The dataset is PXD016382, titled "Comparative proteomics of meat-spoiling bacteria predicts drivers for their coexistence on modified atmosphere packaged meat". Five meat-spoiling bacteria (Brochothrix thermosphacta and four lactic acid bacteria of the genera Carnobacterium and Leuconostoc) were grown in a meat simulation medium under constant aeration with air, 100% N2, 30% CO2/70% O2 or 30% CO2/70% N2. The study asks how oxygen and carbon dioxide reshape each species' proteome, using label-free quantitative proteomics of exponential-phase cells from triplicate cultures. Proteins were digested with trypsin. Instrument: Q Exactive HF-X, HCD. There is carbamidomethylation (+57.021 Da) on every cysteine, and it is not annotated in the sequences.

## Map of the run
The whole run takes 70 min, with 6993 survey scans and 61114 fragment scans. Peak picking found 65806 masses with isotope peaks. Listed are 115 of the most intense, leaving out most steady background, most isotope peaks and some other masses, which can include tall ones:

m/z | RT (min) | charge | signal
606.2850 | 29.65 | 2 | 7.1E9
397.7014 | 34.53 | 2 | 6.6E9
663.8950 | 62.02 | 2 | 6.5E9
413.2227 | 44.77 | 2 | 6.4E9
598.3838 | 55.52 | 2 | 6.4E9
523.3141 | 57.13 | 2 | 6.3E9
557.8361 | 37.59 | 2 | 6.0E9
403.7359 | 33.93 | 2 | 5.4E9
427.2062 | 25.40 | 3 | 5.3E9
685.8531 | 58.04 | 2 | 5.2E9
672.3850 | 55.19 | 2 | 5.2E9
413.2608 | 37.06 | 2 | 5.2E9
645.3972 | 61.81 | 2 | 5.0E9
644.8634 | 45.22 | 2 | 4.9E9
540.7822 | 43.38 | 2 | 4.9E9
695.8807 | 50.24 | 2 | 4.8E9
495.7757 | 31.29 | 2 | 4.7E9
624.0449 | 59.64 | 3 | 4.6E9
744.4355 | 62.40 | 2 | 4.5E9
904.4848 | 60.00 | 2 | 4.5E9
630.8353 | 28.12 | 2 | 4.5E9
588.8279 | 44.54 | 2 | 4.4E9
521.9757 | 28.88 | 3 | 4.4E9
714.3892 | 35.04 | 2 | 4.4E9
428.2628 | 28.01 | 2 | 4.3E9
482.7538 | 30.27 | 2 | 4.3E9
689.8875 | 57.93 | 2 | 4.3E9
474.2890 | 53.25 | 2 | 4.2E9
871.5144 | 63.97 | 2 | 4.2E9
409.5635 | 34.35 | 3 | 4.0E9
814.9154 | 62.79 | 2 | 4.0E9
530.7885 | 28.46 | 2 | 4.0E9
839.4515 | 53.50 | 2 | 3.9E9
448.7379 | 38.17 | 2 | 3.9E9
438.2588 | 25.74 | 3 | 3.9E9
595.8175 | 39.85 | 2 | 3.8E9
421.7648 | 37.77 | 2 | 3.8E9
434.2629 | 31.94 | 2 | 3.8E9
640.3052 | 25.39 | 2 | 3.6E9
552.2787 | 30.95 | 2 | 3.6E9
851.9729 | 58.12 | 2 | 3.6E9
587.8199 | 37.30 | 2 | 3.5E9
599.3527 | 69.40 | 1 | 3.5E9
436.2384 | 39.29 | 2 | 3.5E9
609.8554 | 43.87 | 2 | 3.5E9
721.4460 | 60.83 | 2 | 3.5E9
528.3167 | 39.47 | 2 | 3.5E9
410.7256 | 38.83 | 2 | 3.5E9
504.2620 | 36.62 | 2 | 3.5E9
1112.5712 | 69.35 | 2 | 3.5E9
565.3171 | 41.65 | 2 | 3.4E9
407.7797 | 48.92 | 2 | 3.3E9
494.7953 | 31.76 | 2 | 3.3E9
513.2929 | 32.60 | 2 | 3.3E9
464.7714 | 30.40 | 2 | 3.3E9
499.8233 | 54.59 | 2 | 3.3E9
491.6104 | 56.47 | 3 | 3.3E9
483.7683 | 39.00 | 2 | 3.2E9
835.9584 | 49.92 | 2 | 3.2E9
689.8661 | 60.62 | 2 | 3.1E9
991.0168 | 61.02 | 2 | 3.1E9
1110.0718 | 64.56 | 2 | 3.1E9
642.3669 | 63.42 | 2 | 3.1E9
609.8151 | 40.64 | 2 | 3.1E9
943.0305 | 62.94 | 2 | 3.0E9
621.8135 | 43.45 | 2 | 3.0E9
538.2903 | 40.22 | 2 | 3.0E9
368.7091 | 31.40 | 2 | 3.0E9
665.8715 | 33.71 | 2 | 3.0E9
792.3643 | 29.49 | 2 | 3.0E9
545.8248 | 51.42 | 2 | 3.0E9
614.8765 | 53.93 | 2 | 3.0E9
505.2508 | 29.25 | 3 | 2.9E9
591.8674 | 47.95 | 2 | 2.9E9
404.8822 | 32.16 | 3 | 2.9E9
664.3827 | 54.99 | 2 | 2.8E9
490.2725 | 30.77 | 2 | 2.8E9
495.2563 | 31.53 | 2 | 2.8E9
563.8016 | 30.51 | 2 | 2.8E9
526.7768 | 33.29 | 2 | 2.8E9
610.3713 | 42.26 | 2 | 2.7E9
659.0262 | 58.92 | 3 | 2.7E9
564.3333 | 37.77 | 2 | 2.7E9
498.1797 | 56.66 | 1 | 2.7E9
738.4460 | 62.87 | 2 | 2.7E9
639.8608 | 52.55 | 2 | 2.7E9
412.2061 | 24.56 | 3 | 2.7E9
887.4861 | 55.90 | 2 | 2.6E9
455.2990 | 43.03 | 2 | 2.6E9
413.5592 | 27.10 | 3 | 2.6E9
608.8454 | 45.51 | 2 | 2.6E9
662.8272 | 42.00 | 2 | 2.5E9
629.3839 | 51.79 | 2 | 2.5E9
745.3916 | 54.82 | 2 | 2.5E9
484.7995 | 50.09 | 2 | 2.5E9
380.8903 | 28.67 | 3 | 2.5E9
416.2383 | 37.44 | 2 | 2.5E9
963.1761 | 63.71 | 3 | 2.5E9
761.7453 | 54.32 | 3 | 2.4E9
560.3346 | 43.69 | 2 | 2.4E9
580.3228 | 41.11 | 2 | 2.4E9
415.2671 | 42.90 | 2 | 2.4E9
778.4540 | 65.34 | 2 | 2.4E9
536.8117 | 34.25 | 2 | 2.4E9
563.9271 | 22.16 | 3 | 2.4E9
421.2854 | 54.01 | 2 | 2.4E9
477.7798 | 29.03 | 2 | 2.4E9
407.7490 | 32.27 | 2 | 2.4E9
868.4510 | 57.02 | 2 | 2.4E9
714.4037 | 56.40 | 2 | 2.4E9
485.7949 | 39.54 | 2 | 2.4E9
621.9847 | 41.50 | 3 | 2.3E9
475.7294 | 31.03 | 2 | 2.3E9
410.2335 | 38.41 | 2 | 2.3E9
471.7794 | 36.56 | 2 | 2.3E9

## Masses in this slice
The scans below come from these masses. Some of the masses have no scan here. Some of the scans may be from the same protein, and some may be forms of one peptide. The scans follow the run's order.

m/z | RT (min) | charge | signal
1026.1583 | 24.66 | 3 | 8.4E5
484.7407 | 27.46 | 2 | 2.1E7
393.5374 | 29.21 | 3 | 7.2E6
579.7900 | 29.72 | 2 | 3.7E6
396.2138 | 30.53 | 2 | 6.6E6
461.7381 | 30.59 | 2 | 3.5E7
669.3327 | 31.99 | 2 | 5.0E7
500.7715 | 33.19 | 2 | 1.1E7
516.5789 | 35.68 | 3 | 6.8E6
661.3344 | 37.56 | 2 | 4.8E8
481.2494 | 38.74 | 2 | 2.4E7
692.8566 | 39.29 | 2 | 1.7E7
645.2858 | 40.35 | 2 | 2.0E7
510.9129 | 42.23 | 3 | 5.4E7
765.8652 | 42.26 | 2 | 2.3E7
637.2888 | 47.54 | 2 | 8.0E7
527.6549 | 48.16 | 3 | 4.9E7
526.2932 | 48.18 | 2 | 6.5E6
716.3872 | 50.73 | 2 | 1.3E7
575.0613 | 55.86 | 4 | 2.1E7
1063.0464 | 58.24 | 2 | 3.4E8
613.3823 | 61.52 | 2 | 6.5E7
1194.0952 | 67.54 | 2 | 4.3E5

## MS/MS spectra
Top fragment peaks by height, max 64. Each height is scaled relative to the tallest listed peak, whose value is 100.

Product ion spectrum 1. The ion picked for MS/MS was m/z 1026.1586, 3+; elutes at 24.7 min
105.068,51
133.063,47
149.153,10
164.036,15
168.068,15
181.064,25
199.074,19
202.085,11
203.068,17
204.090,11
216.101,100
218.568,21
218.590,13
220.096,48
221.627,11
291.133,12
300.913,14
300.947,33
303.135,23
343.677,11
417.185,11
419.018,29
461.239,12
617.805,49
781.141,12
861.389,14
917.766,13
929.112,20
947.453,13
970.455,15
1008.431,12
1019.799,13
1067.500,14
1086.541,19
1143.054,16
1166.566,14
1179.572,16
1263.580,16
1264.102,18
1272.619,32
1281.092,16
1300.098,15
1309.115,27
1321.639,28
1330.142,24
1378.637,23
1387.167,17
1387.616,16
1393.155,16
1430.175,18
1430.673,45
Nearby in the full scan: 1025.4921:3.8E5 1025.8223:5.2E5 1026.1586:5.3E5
Peaks accounted for: none
Peptide call: no peptide assigned

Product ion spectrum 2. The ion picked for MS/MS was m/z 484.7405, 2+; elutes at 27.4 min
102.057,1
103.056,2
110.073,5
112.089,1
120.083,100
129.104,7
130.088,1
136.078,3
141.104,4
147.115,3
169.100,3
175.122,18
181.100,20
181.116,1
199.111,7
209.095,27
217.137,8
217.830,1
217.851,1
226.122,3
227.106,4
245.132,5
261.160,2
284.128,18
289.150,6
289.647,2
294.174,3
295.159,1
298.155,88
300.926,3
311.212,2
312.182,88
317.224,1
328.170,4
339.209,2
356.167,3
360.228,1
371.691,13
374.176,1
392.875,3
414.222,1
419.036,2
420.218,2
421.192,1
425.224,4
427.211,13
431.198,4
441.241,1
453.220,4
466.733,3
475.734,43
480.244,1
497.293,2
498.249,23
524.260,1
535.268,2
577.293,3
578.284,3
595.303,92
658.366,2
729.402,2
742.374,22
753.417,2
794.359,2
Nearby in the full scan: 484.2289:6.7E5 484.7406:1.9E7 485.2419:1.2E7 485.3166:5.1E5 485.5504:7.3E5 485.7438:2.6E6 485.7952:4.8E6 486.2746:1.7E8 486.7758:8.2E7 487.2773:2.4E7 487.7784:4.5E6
Peaks accounted for: 175.122 is y_1 +R, 312.182 is y_2 +H, 427.211 is y_3 +D, 498.249 is y_4 +A, 595.303 is y_5 +P, 298.155 is y_5(2+), 742.374 is y_6 +F, 371.691 is y_6(2+), 420.218 is y_7(2+) +P, 227.106 is b_2 +EP, 374.176 is b_3 +F, 794.359 is b_7, 294.174 is y_2-H2O, 577.293 is y_5-H2O, 289.150 is y_5-H2O(2+), 209.095 is b_2-H2O, 356.167 is b_3-H2O, 453.220 is b_4-H2O, 524.260 is b_5-H2O, 102.057 is a_1, 199.111 is a_2, 475.734 is prec-H2O(2+), 141.104 is int(PA-CO), 169.100 is int(PA), 217.137 is int(PF-CO), 245.132 is int(PF), 284.128 is int(PAD), 421.192 is int(PADH), 431.198 is int(FPAD), 110.073 is imm. H, 112.089 is imm. R-NH3, 120.083 is imm. F
Peptide call: EPFPADHR
Estimated probability: 99%
From: ATP synthase subunit beta (atpD, A0A2R7ZYJ6)

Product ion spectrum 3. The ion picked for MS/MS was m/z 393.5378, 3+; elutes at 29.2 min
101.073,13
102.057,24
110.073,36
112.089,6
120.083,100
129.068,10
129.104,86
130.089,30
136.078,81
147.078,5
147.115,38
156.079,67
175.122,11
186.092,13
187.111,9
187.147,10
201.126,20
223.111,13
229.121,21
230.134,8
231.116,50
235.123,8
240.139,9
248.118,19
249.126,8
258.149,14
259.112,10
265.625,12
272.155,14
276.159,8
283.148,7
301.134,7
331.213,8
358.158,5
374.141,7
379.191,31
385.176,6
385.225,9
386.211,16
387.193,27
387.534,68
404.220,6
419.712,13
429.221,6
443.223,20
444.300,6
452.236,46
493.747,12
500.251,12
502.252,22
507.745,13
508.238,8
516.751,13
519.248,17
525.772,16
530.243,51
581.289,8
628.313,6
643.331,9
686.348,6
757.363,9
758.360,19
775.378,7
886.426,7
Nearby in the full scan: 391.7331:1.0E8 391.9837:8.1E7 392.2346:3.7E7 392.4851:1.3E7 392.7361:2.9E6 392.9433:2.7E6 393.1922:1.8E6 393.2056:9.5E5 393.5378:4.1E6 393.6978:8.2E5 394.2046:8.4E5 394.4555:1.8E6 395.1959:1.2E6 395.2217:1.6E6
Peaks accounted for: 147.115 is y_1 +K, 276.159 is y_2 +E, 404.220 is y_3 +Q, 519.248 is y_4 +D, 452.236 is y_7(2+) +DRL, 525.772 is y_8(2+) +F, 775.378 is b_6, 516.751 is b_8(2+) +QE, 129.104 is y_1-H2O, 130.089 is y_1-NH3, 258.149 is y_2-H2O, 386.211 is y_3-H2O, 387.193 is y_3-NH3, 259.112 is b_2-NH3, 374.141 is b_3-NH3, 530.243 is b_4-NH3, 265.625 is b_4-NH3(2+), 643.331 is b_5-NH3, 758.360 is b_6-NH3, 379.191 is b_6-H2O(2+), 886.426 is b_7-NH3, 443.223 is b_7-H2O(2+), 507.745 is b_8-H2O(2+), 508.238 is b_8-NH3(2+), 101.073 is a_1, 387.534 is prec-H2O(3+), 201.126 is int(LD-CO), 229.121 is int(LD), 385.225 is int(DRL), 500.251 is int(DRLD), 102.057 is imm. E, 112.089 is imm. R-NH3, 120.083 is imm. F
Peptide call: QFDRLDQEK
Estimated probability: 99%
From: Thymidylate kinase (tmk, A0A2R8A406)

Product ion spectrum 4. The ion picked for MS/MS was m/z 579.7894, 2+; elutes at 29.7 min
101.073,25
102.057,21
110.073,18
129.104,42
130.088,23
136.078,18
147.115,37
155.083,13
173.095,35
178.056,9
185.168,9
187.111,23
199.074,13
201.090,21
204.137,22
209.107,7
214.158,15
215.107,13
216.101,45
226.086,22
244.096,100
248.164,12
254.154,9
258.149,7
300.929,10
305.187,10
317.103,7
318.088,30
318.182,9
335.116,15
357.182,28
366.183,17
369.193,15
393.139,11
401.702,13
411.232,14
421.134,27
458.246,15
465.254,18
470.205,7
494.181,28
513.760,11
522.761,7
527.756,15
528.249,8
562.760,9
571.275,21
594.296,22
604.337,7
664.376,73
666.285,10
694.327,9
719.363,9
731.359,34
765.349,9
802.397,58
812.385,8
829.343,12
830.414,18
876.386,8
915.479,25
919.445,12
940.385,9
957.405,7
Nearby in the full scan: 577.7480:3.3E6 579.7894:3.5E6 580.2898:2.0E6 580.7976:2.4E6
Peaks accounted for: 147.115 is y_1 +K, 204.137 is y_2 +G, 318.182 is y_3 +N, 465.254 is y_4 +F, 594.296 is y_5 +E, 731.359 is y_6 +H, 366.183 is y_6(2+), 802.397 is y_7 +A, 401.702 is y_7(2+), 915.479 is y_8 +I, 458.246 is y_8(2+), 244.096 is b_2 +NE, 357.182 is b_3 +I, 694.327 is b_6 +AHE, 129.104 is y_1-H2O, 130.088 is y_1-NH3, 187.111 is y_2-NH3, 513.760 is y_9-H2O(2+), 226.086 is b_2-H2O, 216.101 is a_2, 571.275 is prec-NH3(2+), 209.107 is int(AH), 102.057 is imm. E, 110.073 is imm. H
Peptide call: NEIAHEFNGK
Estimated probability: 99%
From: Uncharacterized protein (CKN69_02710, A0A5F0MII6)

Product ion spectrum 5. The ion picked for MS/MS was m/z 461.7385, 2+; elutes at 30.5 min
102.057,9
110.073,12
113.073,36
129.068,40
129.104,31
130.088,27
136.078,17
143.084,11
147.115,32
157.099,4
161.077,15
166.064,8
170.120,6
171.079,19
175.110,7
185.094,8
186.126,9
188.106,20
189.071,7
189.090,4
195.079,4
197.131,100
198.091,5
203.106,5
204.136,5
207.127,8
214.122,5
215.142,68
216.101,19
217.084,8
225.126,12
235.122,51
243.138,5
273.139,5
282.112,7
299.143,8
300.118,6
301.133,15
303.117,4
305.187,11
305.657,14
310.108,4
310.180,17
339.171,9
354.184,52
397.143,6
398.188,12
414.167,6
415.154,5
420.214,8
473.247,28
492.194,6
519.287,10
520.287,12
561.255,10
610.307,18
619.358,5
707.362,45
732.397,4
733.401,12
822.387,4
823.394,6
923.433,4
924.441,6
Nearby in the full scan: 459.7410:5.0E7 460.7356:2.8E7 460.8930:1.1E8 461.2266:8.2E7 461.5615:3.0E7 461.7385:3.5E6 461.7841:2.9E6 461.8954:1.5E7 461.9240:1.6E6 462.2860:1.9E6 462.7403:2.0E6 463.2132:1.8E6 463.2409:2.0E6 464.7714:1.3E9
Peaks accounted for: 147.115 is y_1 +K, 204.136 is y_2 +G, 305.187 is y_3 +T, 420.214 is y_4 +D, 519.287 is y_5 +V, 732.397 is y_7 +NV, 189.071 is b_2 +GM, 303.117 is b_3 +N, 129.104 is y_1-H2O, 130.088 is y_1-NH3, 186.126 is y_2-H2O, 161.077 is a_2, 520.287 is y_5+i, 733.401 is y_7+i
Peptide call: GMNVVDTGK with an M+2 precursor
Estimated probability: 90%
From: ATP synthase subunit beta (atpD, A0A2R7ZYJ6)

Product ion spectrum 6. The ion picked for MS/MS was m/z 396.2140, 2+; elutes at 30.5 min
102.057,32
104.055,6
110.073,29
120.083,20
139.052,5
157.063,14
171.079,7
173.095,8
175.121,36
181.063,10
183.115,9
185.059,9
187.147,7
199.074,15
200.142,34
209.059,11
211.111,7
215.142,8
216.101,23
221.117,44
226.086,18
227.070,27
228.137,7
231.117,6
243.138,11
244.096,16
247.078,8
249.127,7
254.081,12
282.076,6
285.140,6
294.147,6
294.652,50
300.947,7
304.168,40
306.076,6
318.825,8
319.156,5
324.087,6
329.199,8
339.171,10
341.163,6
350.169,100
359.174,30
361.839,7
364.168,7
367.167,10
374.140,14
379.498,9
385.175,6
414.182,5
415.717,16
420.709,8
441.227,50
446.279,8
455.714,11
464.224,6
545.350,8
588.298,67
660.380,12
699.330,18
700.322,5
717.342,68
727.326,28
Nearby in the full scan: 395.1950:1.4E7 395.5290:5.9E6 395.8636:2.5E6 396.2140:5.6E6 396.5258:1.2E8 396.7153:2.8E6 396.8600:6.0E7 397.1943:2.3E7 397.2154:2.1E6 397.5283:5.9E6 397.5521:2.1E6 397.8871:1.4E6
Peaks accounted for: 175.121 is y_1 +R, 446.279 is y_4 +VAT, 545.350 is y_5 +V, 660.380 is y_6 +D, 247.078 is b_2 +MD, 329.199 is y_3-H2O, 104.055 is imm. M
Peptide call: MDVVATR
Estimated probability: 90%
From: Thymidylate kinase (tmk, A0A2R8A406)

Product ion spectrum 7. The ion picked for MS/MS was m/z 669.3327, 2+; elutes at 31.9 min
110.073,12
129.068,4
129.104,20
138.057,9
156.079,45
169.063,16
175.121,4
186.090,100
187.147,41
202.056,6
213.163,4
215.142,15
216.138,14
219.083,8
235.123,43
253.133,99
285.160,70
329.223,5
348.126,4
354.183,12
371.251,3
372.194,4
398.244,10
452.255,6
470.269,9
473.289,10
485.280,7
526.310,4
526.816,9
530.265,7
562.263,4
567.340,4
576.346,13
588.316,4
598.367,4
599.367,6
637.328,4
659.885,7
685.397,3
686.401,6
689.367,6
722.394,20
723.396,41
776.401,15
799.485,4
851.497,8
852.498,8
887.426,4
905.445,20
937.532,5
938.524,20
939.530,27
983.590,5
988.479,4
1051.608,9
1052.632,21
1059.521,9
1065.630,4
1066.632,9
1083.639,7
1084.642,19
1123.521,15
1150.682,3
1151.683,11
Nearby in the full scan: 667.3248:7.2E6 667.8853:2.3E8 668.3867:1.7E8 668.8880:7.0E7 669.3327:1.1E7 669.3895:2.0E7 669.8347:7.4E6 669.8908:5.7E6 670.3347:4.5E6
Peaks accounted for: 175.121 is y_1 +R, 473.289 is y_4 +GLQ, 588.316 is y_5 +D, 689.367 is y_6 +T, 776.401 is y_7 +S, 905.445 is y_8 +E, 1123.521 is y_10 +AM[Oxidation], 215.142 is b_2 +TI, 562.263 is b_5 +AM[Oxidation]E, 887.426 is y_8-H2O, 988.479 is y_9-CH4SO, 1059.521 is y_10-CH4SO, 187.147 is a_2, 637.328 is prec-CH4SO(2+)
Peptide call: TIAM[Oxidation]ESTDGLQR
Estimated probability: 90%
From: ATP synthase subunit beta (atpD, A0A2R7ZYJ6)

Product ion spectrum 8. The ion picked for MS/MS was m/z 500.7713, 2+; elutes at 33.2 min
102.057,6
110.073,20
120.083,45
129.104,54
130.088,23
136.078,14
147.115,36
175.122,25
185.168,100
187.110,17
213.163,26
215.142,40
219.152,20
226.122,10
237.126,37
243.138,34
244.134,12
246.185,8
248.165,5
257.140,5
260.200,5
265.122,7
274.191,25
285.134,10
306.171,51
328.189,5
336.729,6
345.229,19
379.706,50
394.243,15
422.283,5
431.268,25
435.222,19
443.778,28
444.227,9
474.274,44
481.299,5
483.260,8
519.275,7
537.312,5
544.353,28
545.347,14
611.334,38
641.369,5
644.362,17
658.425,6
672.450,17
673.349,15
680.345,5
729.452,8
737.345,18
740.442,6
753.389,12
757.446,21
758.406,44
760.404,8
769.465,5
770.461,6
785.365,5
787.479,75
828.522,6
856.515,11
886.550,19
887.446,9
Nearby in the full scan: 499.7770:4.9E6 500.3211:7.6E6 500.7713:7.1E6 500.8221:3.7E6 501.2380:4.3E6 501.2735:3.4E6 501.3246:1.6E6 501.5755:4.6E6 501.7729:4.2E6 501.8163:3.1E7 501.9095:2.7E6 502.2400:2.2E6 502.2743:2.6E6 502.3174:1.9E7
Peaks accounted for: 175.122 is y_1 +R, 274.191 is y_2 +V, 345.229 is y_3 +A, 474.274 is y_4 +E, 611.334 is y_5 +H, 306.171 is y_5(2+), 758.406 is y_6 +F, 379.706 is y_6(2+), 887.446 is y_7 +E, 444.227 is y_7(2+), 243.138 is b_2 +LE, 435.222 is y_7-H2O(2+), 215.142 is a_2, 102.057 is imm. E, 110.073 is imm. H, 120.083 is imm. F
Peptide call: LEFHEAVR
Estimated probability: 99%
From: Thymidylate kinase (tmk, A0A2R8A406)
Further peaks fit a co-eluting peptide: IVDKIGNLK/2 at m/z 500.32, with 147.115 is y_1, 213.163 is b_2, 260.200 is y_2, 328.189 is b_3, 431.268 is y_4, 544.353 is y_5, 672.450 is y_6, 740.442 is b_7, 787.479 is y_7, 886.550 is y_8

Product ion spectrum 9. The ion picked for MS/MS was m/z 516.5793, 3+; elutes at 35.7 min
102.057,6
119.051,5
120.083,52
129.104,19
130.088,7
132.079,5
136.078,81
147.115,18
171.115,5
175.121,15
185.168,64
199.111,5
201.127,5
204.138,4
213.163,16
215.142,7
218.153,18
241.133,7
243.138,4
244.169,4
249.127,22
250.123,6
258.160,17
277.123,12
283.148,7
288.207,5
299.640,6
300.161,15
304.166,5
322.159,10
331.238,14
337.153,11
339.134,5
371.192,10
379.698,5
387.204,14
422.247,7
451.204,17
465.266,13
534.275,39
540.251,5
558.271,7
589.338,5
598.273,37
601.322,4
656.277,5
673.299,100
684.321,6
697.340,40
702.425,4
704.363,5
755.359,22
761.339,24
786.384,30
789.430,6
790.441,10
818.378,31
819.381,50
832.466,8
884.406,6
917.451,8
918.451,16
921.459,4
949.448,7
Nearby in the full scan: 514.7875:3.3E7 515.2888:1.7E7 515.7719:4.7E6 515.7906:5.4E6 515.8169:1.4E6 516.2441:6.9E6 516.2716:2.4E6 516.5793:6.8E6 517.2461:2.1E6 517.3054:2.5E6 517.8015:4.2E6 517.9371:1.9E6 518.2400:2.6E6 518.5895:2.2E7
Peaks accounted for: 175.121 is y_1 +R, 322.159 is y_2 +M[Oxidation], 451.204 is y_3 +E, 598.273 is y_4 +F, 299.640 is y_4(2+), 761.339 is y_5 +Y, 258.160 is b_2 +TR, 387.204 is b_3 +E, 558.271 is b_5 +GN, 673.299 is b_6 +D, 337.153 is b_6(2+), 786.384 is b_7 +L, 949.448 is b_8 +Y, 534.275 is y_4-CH4SO, 697.340 is y_5-CH4SO, 241.133 is b_2-NH3, 656.277 is b_6-NH3, 921.459 is a_8, 249.127 is int(FE-CO), 277.123 is int(FE), 102.057 is imm. E, 120.083 is imm. F, 136.078 is imm. Y
Peptide call: TREGNDLYFEM[Oxidation]R with an M+1 precursor
Estimated probability: 99%
From: ATP synthase subunit beta (atpD, A0A2R7ZYJ6)

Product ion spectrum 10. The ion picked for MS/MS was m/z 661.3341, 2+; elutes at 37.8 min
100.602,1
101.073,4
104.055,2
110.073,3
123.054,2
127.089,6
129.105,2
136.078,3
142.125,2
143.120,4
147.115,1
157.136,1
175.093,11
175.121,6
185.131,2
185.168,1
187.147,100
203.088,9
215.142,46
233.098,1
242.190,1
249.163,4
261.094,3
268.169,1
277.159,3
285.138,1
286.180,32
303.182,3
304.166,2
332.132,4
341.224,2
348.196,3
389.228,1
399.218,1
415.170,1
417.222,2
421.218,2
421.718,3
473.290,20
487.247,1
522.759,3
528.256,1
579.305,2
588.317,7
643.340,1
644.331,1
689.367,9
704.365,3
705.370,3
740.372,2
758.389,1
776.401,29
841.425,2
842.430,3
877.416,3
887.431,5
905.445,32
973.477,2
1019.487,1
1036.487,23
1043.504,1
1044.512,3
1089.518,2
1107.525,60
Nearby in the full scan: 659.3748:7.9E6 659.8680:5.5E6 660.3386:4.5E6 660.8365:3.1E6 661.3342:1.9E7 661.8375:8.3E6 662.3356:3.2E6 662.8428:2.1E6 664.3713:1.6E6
Against scan 7, this peptide measures about 16.00 Da lighter. The peaks in common include that scan's b_2, y_1, y_4, y_5, y_6, y_7 and y_8. Shifted by that mass: that scan's y_10 to 1107.525.
Peaks accounted for: 175.121 is y_1 +R, 303.182 is y_2 +Q, 473.290 is y_4 +GL, 588.317 is y_5 +D, 689.367 is y_6 +T, 776.401 is y_7 +S, 905.445 is y_8 +E, 1036.487 is y_9 +M, 1107.525 is y_10 +A, 215.142 is b_2 +TI, 286.180 is b_3 +A, 417.222 is b_4 +M, 1019.487 is b_10, 758.389 is y_7-H2O, 887.431 is y_8-H2O, 1089.518 is y_10-H2O, 268.169 is b_3-H2O, 528.256 is b_5-H2O, 187.147 is a_2, 389.228 is a_4, 157.136 is int(IA-CO), 175.093 is int(AM-CO), 185.131 is int(IA), 203.088 is int(AM), 233.098 is int(ME-CO), 261.094 is int(ME), 332.132 is int(AME), 101.073 is imm. Q, 104.055 is imm. M
Peptide call: TIAMESTDGLQR
Estimated probability: 99%
From: ATP synthase subunit beta (atpD, A0A2R7ZYJ6)
Further peaks fit a co-eluting peptide: YLAMHGLTEER/2 at m/z 660.33, with 277.159 is b_2, 304.166 is y_2, 348.196 is b_3, 704.365 is y_6, 841.425 is y_7, 1043.504 is y_9

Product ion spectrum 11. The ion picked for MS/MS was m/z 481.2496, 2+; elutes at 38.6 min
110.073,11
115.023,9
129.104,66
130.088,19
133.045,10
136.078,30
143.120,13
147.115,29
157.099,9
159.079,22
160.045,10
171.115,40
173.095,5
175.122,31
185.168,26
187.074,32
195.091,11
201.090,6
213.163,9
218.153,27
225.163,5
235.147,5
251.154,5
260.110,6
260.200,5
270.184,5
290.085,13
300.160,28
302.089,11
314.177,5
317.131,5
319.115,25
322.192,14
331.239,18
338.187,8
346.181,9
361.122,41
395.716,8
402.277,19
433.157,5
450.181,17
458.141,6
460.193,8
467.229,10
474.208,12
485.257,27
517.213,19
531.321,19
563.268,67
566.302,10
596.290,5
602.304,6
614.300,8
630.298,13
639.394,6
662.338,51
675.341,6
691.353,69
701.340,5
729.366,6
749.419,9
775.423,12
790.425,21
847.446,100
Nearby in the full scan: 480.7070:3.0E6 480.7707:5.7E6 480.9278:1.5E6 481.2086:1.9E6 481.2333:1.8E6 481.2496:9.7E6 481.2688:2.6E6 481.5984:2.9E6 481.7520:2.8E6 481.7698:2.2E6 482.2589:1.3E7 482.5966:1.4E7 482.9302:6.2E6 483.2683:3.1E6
Peaks accounted for: 175.122 is y_1 +R, 450.181 is y_3 +CD, 563.268 is y_4 +I, 662.338 is y_5 +V, 775.423 is y_6 +L, 187.074 is b_2 +DA, 300.160 is b_3 +L, 433.157 is y_3-NH3, 159.079 is a_2, 133.045 is imm. C(cam)
Peptide call: DALVICDR
Estimated probability: 99%
From: Thymidylate kinase (tmk, A0A2R8A406)

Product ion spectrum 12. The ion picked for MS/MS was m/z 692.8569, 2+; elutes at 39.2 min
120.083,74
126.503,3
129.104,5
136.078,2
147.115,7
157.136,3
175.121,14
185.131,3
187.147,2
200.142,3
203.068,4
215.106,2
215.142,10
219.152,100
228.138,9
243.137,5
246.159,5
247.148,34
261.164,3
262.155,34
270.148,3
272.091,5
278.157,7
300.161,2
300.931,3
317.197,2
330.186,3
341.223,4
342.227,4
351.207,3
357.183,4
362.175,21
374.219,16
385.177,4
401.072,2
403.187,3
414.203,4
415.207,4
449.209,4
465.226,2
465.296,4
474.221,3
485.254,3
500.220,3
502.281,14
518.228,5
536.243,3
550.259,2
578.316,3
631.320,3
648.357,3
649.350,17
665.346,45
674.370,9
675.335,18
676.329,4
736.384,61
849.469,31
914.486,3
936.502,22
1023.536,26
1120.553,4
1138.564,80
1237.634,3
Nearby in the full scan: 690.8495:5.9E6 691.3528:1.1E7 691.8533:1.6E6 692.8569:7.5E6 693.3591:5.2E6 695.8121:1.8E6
Peaks accounted for: 175.121 is y_1 +R, 246.159 is y_2 +A, 317.197 is y_3 +A, 374.219 is y_4 +G, 502.281 is y_5 +Q, 665.346 is y_6 +Y, 736.384 is y_7 +A, 849.469 is y_8 +L, 936.502 is y_9 +S, 1023.536 is y_10 +S, 1138.564 is y_11 +D, 1237.634 is y_12 +V, 247.148 is b_2 +FV, 362.175 is b_3 +D, 449.209 is b_4 +S, 536.243 is b_5 +S, 485.254 is y_5-NH3, 1120.553 is y_11-H2O, 518.228 is b_5-H2O, 631.320 is b_6-H2O, 219.152 is a_2, 157.136 is int(LA-CO), 185.131 is int(LA), 203.068 is int(DS), 215.106 is int(VD), 403.187 is int(DSSL), 120.083 is imm. F, 136.078 is imm. Y
Peptide call: FVDSSLAYQGAAR
Estimated probability: 99%
From: Thymidylate kinase (tmk, A0A2R8A406)

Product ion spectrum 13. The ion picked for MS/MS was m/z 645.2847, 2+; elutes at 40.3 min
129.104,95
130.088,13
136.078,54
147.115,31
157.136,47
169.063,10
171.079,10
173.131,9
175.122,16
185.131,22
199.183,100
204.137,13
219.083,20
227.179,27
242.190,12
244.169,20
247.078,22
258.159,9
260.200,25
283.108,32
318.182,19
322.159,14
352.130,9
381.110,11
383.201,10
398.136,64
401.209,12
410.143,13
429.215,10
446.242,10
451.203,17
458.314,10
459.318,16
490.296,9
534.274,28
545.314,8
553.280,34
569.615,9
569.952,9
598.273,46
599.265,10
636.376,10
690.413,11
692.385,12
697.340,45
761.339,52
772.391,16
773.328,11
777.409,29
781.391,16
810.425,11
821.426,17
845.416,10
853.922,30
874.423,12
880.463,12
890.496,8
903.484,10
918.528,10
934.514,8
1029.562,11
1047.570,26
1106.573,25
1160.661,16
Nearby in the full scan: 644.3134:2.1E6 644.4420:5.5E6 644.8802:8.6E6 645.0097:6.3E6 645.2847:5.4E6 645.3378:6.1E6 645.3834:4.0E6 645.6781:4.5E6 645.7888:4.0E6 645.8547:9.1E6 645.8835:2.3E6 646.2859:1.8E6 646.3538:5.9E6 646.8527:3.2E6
Peaks accounted for: 175.122 is y_1 +R, 322.159 is y_2 +M[Oxidation], 451.203 is y_3 +E, 598.273 is y_4 +F, 761.339 is y_5 +Y, 874.423 is y_6 +L, 258.159 is y_2-CH4SO, 534.274 is y_4-CH4SO, 697.340 is y_5-CH4SO, 810.425 is y_6-CH4SO, 169.063 is b_2-H2O, 283.108 is b_3-H2O, 398.136 is b_4-H2O, 136.078 is imm. Y
Peptide call: EGNDLYFEM[Oxidation]R
Estimated probability: 99%
From: ATP synthase subunit beta (atpD, A0A2R7ZYJ6)
Further peaks fit a co-eluting peptide: KLEEVTVTELK/2 at m/z 644.88, with 147.115 is y_1, 242.190 is b_2, 260.200 is y_2, 490.296 is y_4, 690.413 is y_6, 918.528 is y_8, 1029.562 is b_9, 1047.570 is y_9, 1160.661 is y_10

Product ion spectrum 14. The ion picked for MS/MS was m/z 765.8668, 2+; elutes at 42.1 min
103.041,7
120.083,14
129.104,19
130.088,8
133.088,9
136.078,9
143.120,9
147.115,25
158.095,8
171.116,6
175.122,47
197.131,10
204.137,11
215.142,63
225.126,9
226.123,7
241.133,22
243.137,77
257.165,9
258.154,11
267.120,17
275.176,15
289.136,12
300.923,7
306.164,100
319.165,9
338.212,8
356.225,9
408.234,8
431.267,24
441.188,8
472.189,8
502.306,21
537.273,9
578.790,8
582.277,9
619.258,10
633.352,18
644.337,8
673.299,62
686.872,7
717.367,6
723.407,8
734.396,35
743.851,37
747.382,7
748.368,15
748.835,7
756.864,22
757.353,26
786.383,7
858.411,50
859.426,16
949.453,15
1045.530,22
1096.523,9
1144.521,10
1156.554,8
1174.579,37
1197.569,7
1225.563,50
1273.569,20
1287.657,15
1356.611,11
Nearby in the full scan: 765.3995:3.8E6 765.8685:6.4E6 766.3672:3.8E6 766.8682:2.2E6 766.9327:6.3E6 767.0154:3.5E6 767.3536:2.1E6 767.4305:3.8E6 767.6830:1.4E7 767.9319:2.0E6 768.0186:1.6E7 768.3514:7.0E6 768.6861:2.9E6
Peaks accounted for: 175.122 is y_1 +R, 306.164 is y_2 +M, 582.277 is y_4 +FE, 1144.521 is y_9, 1273.569 is y_10 +E, 673.299 is b_6, 786.383 is b_7 +L, 949.453 is b_8 +Y, 1096.523 is b_9 +F, 1225.563 is b_10 +E, 1356.611 is b_11 +M, 158.095 is y_1-NH3, 289.136 is y_2-NH3, 241.133 is b_2-NH3, 1197.569 is a_10, 756.864 is prec-H2O(2+), 757.353 is prec-NH3(2+), 120.083 is imm. F, 136.078 is imm. Y
Peptide call: TREGNDLYFEMR
Estimated probability: 99%
From: ATP synthase subunit beta (atpD, A0A2R7ZYJ6)

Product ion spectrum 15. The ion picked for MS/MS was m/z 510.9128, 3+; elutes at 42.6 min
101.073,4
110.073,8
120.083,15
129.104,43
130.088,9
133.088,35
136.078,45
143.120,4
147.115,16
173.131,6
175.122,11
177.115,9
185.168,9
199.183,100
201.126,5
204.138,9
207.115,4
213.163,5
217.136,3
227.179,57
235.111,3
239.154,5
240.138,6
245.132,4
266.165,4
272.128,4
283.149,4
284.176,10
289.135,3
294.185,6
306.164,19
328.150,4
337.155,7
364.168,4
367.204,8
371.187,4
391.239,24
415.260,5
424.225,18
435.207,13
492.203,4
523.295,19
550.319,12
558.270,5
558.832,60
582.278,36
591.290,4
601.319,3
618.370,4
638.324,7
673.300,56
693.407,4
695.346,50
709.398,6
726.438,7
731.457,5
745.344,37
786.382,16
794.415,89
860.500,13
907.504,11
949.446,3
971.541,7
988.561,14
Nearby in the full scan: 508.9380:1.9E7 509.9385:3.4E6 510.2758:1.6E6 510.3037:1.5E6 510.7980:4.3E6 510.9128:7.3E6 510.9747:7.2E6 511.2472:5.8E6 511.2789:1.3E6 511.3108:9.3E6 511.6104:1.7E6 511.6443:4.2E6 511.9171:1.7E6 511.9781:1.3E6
Same neutral mass as scan 14, in a different charge state and at about the same time. Shared peaks include scan 14's b_6, b_7, b_8, y_1, y_2 and y_4.
Peaks accounted for: 175.122 is y_1 +R, 306.164 is y_2 +M, 435.207 is y_3 +E, 582.278 is y_4 +F, 745.344 is y_5 +Y, 558.270 is b_5, 673.300 is b_6 +D, 337.155 is b_6(2+), 786.382 is b_7 +L, 949.446 is b_8 +Y, 289.135 is y_2-NH3, 364.168 is y_5-H2O(2+), 328.150 is b_6-H2O(2+), 120.083 is imm. F, 136.078 is imm. Y
Peptide call: TREGNDLYFEMR
Estimated probability: 99%
From: ATP synthase subunit beta (atpD, A0A2R7ZYJ6)
Further peaks fit a co-eluting peptide: LLVGDVGYGK/2 at m/z 510.80, with 147.115 is y_1, 204.138 is y_2, 227.179 is b_2, 367.204 is y_3, 424.225 is y_4, 523.295 is y_5, 638.324 is y_6, 695.346 is y_7, 794.415 is y_8, 907.504 is y_9

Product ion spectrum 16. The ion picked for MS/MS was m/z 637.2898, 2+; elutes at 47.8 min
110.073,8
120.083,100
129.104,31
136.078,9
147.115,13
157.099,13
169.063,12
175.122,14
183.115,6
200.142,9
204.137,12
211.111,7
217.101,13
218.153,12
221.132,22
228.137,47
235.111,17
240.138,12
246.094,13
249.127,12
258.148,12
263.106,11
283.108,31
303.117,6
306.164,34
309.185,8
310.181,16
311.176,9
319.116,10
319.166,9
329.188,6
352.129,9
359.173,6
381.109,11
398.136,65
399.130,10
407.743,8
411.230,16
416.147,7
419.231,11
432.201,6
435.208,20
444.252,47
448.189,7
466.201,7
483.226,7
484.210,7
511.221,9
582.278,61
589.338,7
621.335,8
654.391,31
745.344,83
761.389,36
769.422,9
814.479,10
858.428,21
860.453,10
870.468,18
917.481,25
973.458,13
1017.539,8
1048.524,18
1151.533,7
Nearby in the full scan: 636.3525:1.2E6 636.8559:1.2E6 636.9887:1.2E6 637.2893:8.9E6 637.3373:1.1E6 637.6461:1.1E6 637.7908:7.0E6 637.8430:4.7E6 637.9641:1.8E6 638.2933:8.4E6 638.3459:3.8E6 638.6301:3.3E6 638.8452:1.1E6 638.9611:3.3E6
Relative to scan 13, the neutral mass is about 15.99 Da lighter. The peaks in common include that scan's y_1. Shifted by that mass: scan 13's y_2 to 306.164, y_3 to 435.208, y_4 to 582.278, y_5 to 745.344, y_6 to 858.428.
Peaks accounted for: 175.122 is y_1 +R, 306.164 is y_2 +M, 435.208 is y_3 +E, 582.278 is y_4 +F, 745.344 is y_5 +Y, 858.428 is y_6 +L, 973.458 is y_7 +D, 416.147 is b_4, 169.063 is b_2-H2O, 283.108 is b_3-H2O, 398.136 is b_4-H2O, 511.221 is b_5-H2O, 120.083 is imm. F, 136.078 is imm. Y
Peptide call: EGNDLYFEMR
Estimated probability: 99%
From: ATP synthase subunit beta (atpD, A0A2R7ZYJ6)
Further peaks fit a co-eluting peptide: GVTFTDPIPEAK/2 at m/z 637.84, with 147.115 is y_1, 157.099 is b_2, 218.153 is y_2, 258.148 is b_3, 444.252 is y_4, 654.391 is y_6, 769.422 is y_7, 870.468 is y_8, 1017.539 is y_9

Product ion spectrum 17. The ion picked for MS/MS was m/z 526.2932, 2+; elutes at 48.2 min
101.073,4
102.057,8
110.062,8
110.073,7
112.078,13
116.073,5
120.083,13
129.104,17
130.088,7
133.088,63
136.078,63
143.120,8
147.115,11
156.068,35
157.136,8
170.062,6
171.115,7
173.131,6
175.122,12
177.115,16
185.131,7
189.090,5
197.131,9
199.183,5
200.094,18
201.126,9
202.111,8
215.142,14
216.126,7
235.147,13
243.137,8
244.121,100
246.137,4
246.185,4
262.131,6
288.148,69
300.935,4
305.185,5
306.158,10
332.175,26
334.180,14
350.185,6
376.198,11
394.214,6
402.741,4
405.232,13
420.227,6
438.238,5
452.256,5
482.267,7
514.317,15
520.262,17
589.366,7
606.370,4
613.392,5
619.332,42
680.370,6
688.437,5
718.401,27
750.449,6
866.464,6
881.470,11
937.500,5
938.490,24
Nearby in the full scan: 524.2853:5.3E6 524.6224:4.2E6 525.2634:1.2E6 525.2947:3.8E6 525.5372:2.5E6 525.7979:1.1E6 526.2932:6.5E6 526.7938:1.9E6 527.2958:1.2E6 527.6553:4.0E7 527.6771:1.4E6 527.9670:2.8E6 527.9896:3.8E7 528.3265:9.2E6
Peaks accounted for: 175.122 is y_1 +R, 405.232 is y_3 +MV, 520.262 is y_4 +D, 619.332 is y_5 +V, 718.401 is y_6 +V, 881.470 is y_7 +Y, 938.490 is y_8 +G, 171.115 is b_2 +LG, 334.180 is b_3 +Y, 143.120 is a_2, 136.078 is imm. Y
Peptide call: LGYVVDMVR
Estimated probability: 99%
From: Lipoprotein signal peptidase (lspA, A0A2R8A054)

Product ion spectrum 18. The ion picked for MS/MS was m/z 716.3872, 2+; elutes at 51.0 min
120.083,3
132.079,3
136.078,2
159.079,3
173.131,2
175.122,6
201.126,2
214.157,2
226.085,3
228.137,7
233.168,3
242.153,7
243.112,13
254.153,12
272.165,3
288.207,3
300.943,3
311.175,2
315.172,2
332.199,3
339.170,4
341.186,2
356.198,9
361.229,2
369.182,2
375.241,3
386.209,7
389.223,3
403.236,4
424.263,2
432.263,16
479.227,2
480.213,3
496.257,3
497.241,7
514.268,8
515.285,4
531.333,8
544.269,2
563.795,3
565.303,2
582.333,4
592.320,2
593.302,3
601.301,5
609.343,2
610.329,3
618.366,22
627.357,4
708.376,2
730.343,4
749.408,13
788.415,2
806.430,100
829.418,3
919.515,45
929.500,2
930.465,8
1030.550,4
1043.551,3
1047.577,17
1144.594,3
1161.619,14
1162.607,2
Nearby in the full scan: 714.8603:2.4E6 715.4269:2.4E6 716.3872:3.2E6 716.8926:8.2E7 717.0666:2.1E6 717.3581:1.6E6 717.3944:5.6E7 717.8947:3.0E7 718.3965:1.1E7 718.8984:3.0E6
Peaks accounted for: 332.199 is y_4, 601.301 is y_7 +GPD, 730.343 is y_8 +E, 829.418 is y_9 +V, 930.465 is y_10 +T, 1043.551 is y_11 +I, 242.153 is b_3 +AGI, 389.223 is b_4 +F, 315.172 is y_4-NH3, 214.157 is a_3, 361.229 is a_4, 120.083 is imm. F
Peptide call: AGIFITVEGPDGAGK
Estimated probability: 90%
From: Thymidylate kinase (tmk, A0A2R8A406)

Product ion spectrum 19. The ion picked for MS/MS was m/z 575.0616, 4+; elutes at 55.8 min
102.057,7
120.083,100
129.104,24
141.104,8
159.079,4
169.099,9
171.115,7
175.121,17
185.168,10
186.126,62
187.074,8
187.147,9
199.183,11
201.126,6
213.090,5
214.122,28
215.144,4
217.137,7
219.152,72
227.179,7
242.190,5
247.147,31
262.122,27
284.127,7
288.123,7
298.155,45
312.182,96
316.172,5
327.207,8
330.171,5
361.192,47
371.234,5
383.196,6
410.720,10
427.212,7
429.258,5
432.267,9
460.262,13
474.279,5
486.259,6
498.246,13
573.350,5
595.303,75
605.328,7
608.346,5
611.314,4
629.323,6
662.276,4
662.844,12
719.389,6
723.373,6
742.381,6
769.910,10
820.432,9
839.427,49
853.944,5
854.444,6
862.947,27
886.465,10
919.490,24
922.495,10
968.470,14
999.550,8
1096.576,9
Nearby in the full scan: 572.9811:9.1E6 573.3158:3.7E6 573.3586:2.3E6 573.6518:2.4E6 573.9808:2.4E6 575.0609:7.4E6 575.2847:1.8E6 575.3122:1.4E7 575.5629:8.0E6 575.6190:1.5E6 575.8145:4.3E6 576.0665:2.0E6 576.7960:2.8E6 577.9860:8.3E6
Relative to scan 2, the neutral mass is about 1328.75 Da heavier. Shared peaks include scan 2's y_1, y_2, y_3, y_4, y_5 and y_5(2+).
Peaks accounted for: 175.121 is y_1 +R, 312.182 is y_2 +H, 427.212 is y_3 +D, 498.246 is y_4 +A, 595.303 is y_5 +P, 298.155 is y_5(2+), 839.427 is y_7 +PF, 968.470 is y_8 +E, 1096.576 is y_9 +K, 605.328 is y_10(2+) +L, 662.844 is y_11(2+) +D, 719.389 is y_12(2+) +I, 769.910 is y_13(2+) +T, 862.947 is y_15(2+) +GE, 919.490 is y_16(2+) +L, 247.147 is b_2 +VF, 361.192 is b_3 +N, 460.262 is b_4 +V, 573.350 is b_5 +L, 853.944 is y_15-H2O(2+), 742.381 is b_7-NH3, 219.152 is a_2, 432.267 is a_4, 141.104 is int(PA-CO), 159.079 is int(GE-CO), 169.099 is int(PA), 171.115 is int(LG), 186.126 is int(NV-CO), 187.074 is int(GE), 187.147 is int(TI-CO), 214.122 is int(NV), 215.144 is int(TI), 242.190 is int(LK), 262.122 is int(FN), 284.127 is int(PAD), 288.123 is int(GET), 316.172 is int(FPA), 327.207 is int(NVL), 330.171 is int(TID), 371.234 is int(LKE), 474.279 is int(FNVL), 486.259 is int(DLKE), 102.057 is imm. E, 120.083 is imm. F, 854.444 is y_15-H2O(2+)+i
Peptide call: VFNVLGETIDLKEPFPADHR
Estimated probability: 99%
From: ATP synthase subunit beta (atpD, A0A2R7ZYJ6)

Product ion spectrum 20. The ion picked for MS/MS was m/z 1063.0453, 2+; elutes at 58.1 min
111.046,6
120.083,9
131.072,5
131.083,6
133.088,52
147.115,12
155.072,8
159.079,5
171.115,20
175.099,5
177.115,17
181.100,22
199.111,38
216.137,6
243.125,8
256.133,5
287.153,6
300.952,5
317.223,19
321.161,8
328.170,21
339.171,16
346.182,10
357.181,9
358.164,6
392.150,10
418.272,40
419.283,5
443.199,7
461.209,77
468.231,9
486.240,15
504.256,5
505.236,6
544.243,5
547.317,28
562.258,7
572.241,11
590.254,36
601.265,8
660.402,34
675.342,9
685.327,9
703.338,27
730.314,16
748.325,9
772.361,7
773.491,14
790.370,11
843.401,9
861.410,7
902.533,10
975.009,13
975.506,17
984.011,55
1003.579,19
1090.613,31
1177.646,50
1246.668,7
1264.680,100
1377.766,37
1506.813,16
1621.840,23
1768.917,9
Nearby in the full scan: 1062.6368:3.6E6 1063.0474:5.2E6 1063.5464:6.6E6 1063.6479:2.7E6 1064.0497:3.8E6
Peaks accounted for: 147.115 is y_1 +K, 317.223 is y_3 +GI, 418.272 is y_4 +T, 547.317 is y_5 +E, 660.402 is y_6 +L, 773.491 is y_7 +I, 902.533 is y_8 +E, 1003.579 is y_9 +T, 1090.613 is y_10 +S, 1177.646 is y_11 +S, 1264.680 is y_12 +S, 1377.766 is y_13 +L, 1506.813 is y_14 +E, 1621.840 is y_15 +D, 1768.917 is y_16 +F, 984.011 is y_18(2+) +PT, 159.079 is b_2 +SA, 256.133 is b_3 +P, 357.181 is b_4 +T, 504.256 is b_5 +F, 748.325 is b_7 +DE, 861.410 is b_8 +L, 1246.668 is y_12-H2O, 975.009 is y_18-H2O(2+), 975.506 is y_18-NH3(2+), 339.171 is b_4-H2O, 486.240 is b_5-H2O, 601.265 is b_6-H2O, 730.314 is b_7-H2O, 843.401 is b_8-H2O, 131.083 is a_2, 171.115 is int(GI), 181.100 is int(PT-H2O), 199.111 is int(PT), 328.170 is int(PTF-H2O), 346.182 is int(PTF), 358.164 is int(DEL), 392.150 is int(FDE), 461.209 is int(PTFD), 505.236 is int(FDEL), 590.254 is int(PTFDE), 703.338 is int(PTFDEL), 120.083 is imm. F
Peptide call: SAPTFDELSSSTEILETGIK
Estimated probability: 99%
From: ATP synthase subunit beta (atpD, A0A2R7ZYJ6)

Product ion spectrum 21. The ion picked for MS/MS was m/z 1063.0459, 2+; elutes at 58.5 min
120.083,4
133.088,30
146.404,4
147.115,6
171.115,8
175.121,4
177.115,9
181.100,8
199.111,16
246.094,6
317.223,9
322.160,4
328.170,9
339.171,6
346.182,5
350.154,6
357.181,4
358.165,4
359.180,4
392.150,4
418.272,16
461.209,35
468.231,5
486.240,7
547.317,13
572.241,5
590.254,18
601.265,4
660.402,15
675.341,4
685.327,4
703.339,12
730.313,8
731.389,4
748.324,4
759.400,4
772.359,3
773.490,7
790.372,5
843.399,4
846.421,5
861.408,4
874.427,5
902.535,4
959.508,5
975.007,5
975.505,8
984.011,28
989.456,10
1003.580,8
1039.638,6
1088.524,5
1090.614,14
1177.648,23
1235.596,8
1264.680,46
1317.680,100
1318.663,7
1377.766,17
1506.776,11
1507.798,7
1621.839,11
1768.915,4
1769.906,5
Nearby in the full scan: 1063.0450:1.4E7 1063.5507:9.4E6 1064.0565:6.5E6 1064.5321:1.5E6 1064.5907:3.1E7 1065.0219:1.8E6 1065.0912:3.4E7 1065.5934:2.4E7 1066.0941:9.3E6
Same precursor as scan 20 and at about the same time. The peaks in common include scan 20's y_9, y_10, y_11, y_12, y_13, y_15, y_16 and y_18(2+).
Peaks accounted for: 147.115 is y_1 +K, 317.223 is y_3 +GI, 418.272 is y_4 +T, 547.317 is y_5 +E, 660.402 is y_6 +L, 773.490 is y_7 +I, 902.535 is y_8 +E, 1003.580 is y_9 +T, 1090.614 is y_10 +S, 1177.648 is y_11 +S, 1264.680 is y_12 +S, 1377.766 is y_13 +L, 1621.839 is y_15 +DE, 1768.915 is y_16 +F, 984.011 is y_18(2+) +PT, 357.181 is b_4, 748.324 is b_7 +FDE, 861.408 is b_8 +L, 975.007 is y_18-H2O(2+), 975.505 is y_18-NH3(2+), 339.171 is b_4-H2O, 486.240 is b_5-H2O, 601.265 is b_6-H2O, 730.313 is b_7-H2O, 843.399 is b_8-H2O, 171.115 is int(GI), 181.100 is int(PT-H2O), 199.111 is int(PT), 328.170 is int(PTF-H2O), 346.182 is int(PTF), 358.165 is int(DEL), 392.150 is int(FDE), 461.209 is int(PTFD), 590.254 is int(PTFDE), 703.339 is int(PTFDEL), 120.083 is imm. F, 1769.906 is y_16+i
Peptide call: SAPTFDELSSSTEILETGIK
Estimated probability: 99%
From: ATP synthase subunit beta (atpD, A0A2R7ZYJ6)

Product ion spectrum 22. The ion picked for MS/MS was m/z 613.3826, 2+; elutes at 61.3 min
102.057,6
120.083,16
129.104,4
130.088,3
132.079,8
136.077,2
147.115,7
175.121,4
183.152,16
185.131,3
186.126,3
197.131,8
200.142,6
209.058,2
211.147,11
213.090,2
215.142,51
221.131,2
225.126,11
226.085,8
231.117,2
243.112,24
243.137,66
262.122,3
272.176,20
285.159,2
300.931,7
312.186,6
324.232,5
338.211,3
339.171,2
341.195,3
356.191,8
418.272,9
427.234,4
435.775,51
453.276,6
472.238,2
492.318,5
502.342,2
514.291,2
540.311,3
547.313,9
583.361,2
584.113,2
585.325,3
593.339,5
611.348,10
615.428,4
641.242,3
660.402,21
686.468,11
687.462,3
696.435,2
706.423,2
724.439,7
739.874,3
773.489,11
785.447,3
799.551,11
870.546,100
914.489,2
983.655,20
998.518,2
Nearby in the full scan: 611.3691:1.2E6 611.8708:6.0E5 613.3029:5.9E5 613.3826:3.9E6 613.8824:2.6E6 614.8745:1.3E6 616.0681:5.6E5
Peaks accounted for: 147.115 is y_1 +K, 418.272 is y_4 +SAI, 547.313 is y_5 +E, 660.402 is y_6 +L, 773.489 is y_7 +L, 870.546 is y_8 +P, 435.775 is y_8(2+), 492.318 is y_9(2+) +L, 243.137 is b_2 +EL, 453.276 is b_4 +LP, 129.104 is y_1-H2O, 130.088 is y_1-NH3, 225.126 is b_2-H2O, 338.211 is b_3-H2O, 102.057 is a_1, 215.142 is a_2, 183.152 is int(LP-CO), 185.131 is int(AI), 211.147 is int(LP), 324.232 is int(LLP), 540.311 is int(PLLES), 611.348 is int(PLLESA)
Peptide call: ELLPLLESAIK
Estimated probability: 99%
From: Thymidylate kinase (tmk, A0A2R8A406)
Further peaks fit a co-eluting peptide: NQIAIALTLLR/2 at m/z 613.39, with 175.121 is y_1, 243.112 is b_2, 427.234 is b_4, 502.342 is y_4, 615.428 is y_5, 686.468 is y_6, 799.551 is y_7

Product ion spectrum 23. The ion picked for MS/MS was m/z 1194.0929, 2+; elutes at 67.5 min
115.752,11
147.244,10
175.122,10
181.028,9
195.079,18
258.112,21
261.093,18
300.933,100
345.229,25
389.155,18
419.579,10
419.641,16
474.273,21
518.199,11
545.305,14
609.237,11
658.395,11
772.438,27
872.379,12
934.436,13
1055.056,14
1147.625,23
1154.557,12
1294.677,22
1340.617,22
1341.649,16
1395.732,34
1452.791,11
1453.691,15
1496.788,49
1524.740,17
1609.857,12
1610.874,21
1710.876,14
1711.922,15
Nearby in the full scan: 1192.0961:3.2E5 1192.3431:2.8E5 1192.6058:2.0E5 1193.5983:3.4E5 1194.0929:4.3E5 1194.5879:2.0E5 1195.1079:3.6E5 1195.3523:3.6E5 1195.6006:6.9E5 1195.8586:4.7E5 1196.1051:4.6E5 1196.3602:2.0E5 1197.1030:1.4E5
Peaks accounted for: 175.122 is y_1 +R, 345.229 is y_3 +GI, 474.273 is y_4 +E, 545.305 is y_5 +A, 658.395 is y_6 +L, 772.438 is y_7 +N, 1147.625 is y_10 +DFL, 1294.677 is y_11 +F, 1395.732 is y_12 +T, 1496.788 is y_13 +T, 1609.857 is y_14 +L, 1710.876 is y_15 +T, 261.093 is b_2 +ME, 389.155 is b_3 +Q, 518.199 is b_4 +E, 1055.056 is y_19-NH3(2+), 872.379 is b_8-H2O, 258.112 is int(EQ), 1610.874 is y_14+i
Peptide call: MEQEGTTLTTFDFLNLAEGIR with an M+1 precursor
Estimated probability: 90%
From: Uncharacterized protein (CKN69_02710, A0A5F0MII6)

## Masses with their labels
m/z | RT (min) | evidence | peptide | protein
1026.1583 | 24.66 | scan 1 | not assigned | -
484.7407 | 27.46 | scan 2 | EPFPADHR | atpD
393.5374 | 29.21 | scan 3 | QFDRLDQEK | tmk
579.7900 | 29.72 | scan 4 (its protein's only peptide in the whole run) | NEIAHEFNGK | Uncharacterized protein (A0A5F0MII6) (rests on one peptide)
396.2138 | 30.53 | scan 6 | MDVVATR | tmk
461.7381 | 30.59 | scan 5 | GMNVVDTGK with an M+2 precursor | atpD
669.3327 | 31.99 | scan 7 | TIAM[Oxidation]ESTDGLQR | atpD
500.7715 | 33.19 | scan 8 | LEFHEAVR | tmk
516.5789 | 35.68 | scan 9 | TREGNDLYFEM[Oxidation]R with an M+1 precursor | atpD
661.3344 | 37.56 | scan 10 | TIAMESTDGLQR | atpD
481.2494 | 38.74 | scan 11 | DALVICDR | tmk
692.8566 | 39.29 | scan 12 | FVDSSLAYQGAAR | tmk
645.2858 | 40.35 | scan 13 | EGNDLYFEM[Oxidation]R | atpD
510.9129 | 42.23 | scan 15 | TREGNDLYFEMR | atpD
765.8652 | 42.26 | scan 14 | TREGNDLYFEMR | atpD
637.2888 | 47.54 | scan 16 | EGNDLYFEMR | atpD
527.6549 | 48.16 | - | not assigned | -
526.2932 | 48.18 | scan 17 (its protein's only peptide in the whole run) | LGYVVDMVR | lspA (rests on one peptide)
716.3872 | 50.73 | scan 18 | AGIFITVEGPDGAGK | tmk
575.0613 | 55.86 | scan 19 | VFNVLGETIDLKEPFPADHR | atpD
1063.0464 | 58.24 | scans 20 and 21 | SAPTFDELSSSTEILETGIK | atpD
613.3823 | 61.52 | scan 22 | ELLPLLESAIK | tmk
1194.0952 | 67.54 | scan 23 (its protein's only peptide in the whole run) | MEQEGTTLTTFDFLNLAEGIR with an M+1 precursor | Uncharacterized protein (A0A5F0MII6) (rests on one peptide)

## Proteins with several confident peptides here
- Scans 2, 5, 7, 9, 10, 13, 14, 15, 16, 19, 20 and 21: 7 peptides of ATP synthase subunit beta (atpD, A0A2R7ZYJ6). These scans cover residues 65-85, 99-118, 125-144 and 196-207 of its 475 residues.
- Scans 3, 6, 8, 11, 12, 18 and 22: 7 peptides of Thymidylate kinase (tmk, A0A2R8A406). These scans cover residues 2-16, 22-39, 90-110 and 155-171 of its 213 residues.
- Scans 4 and 23: 2 peptides of Uncharacterized protein (CKN69_02710, A0A5F0MII6). These scans cover residues 1-21 and 73-82 of its 89 residues.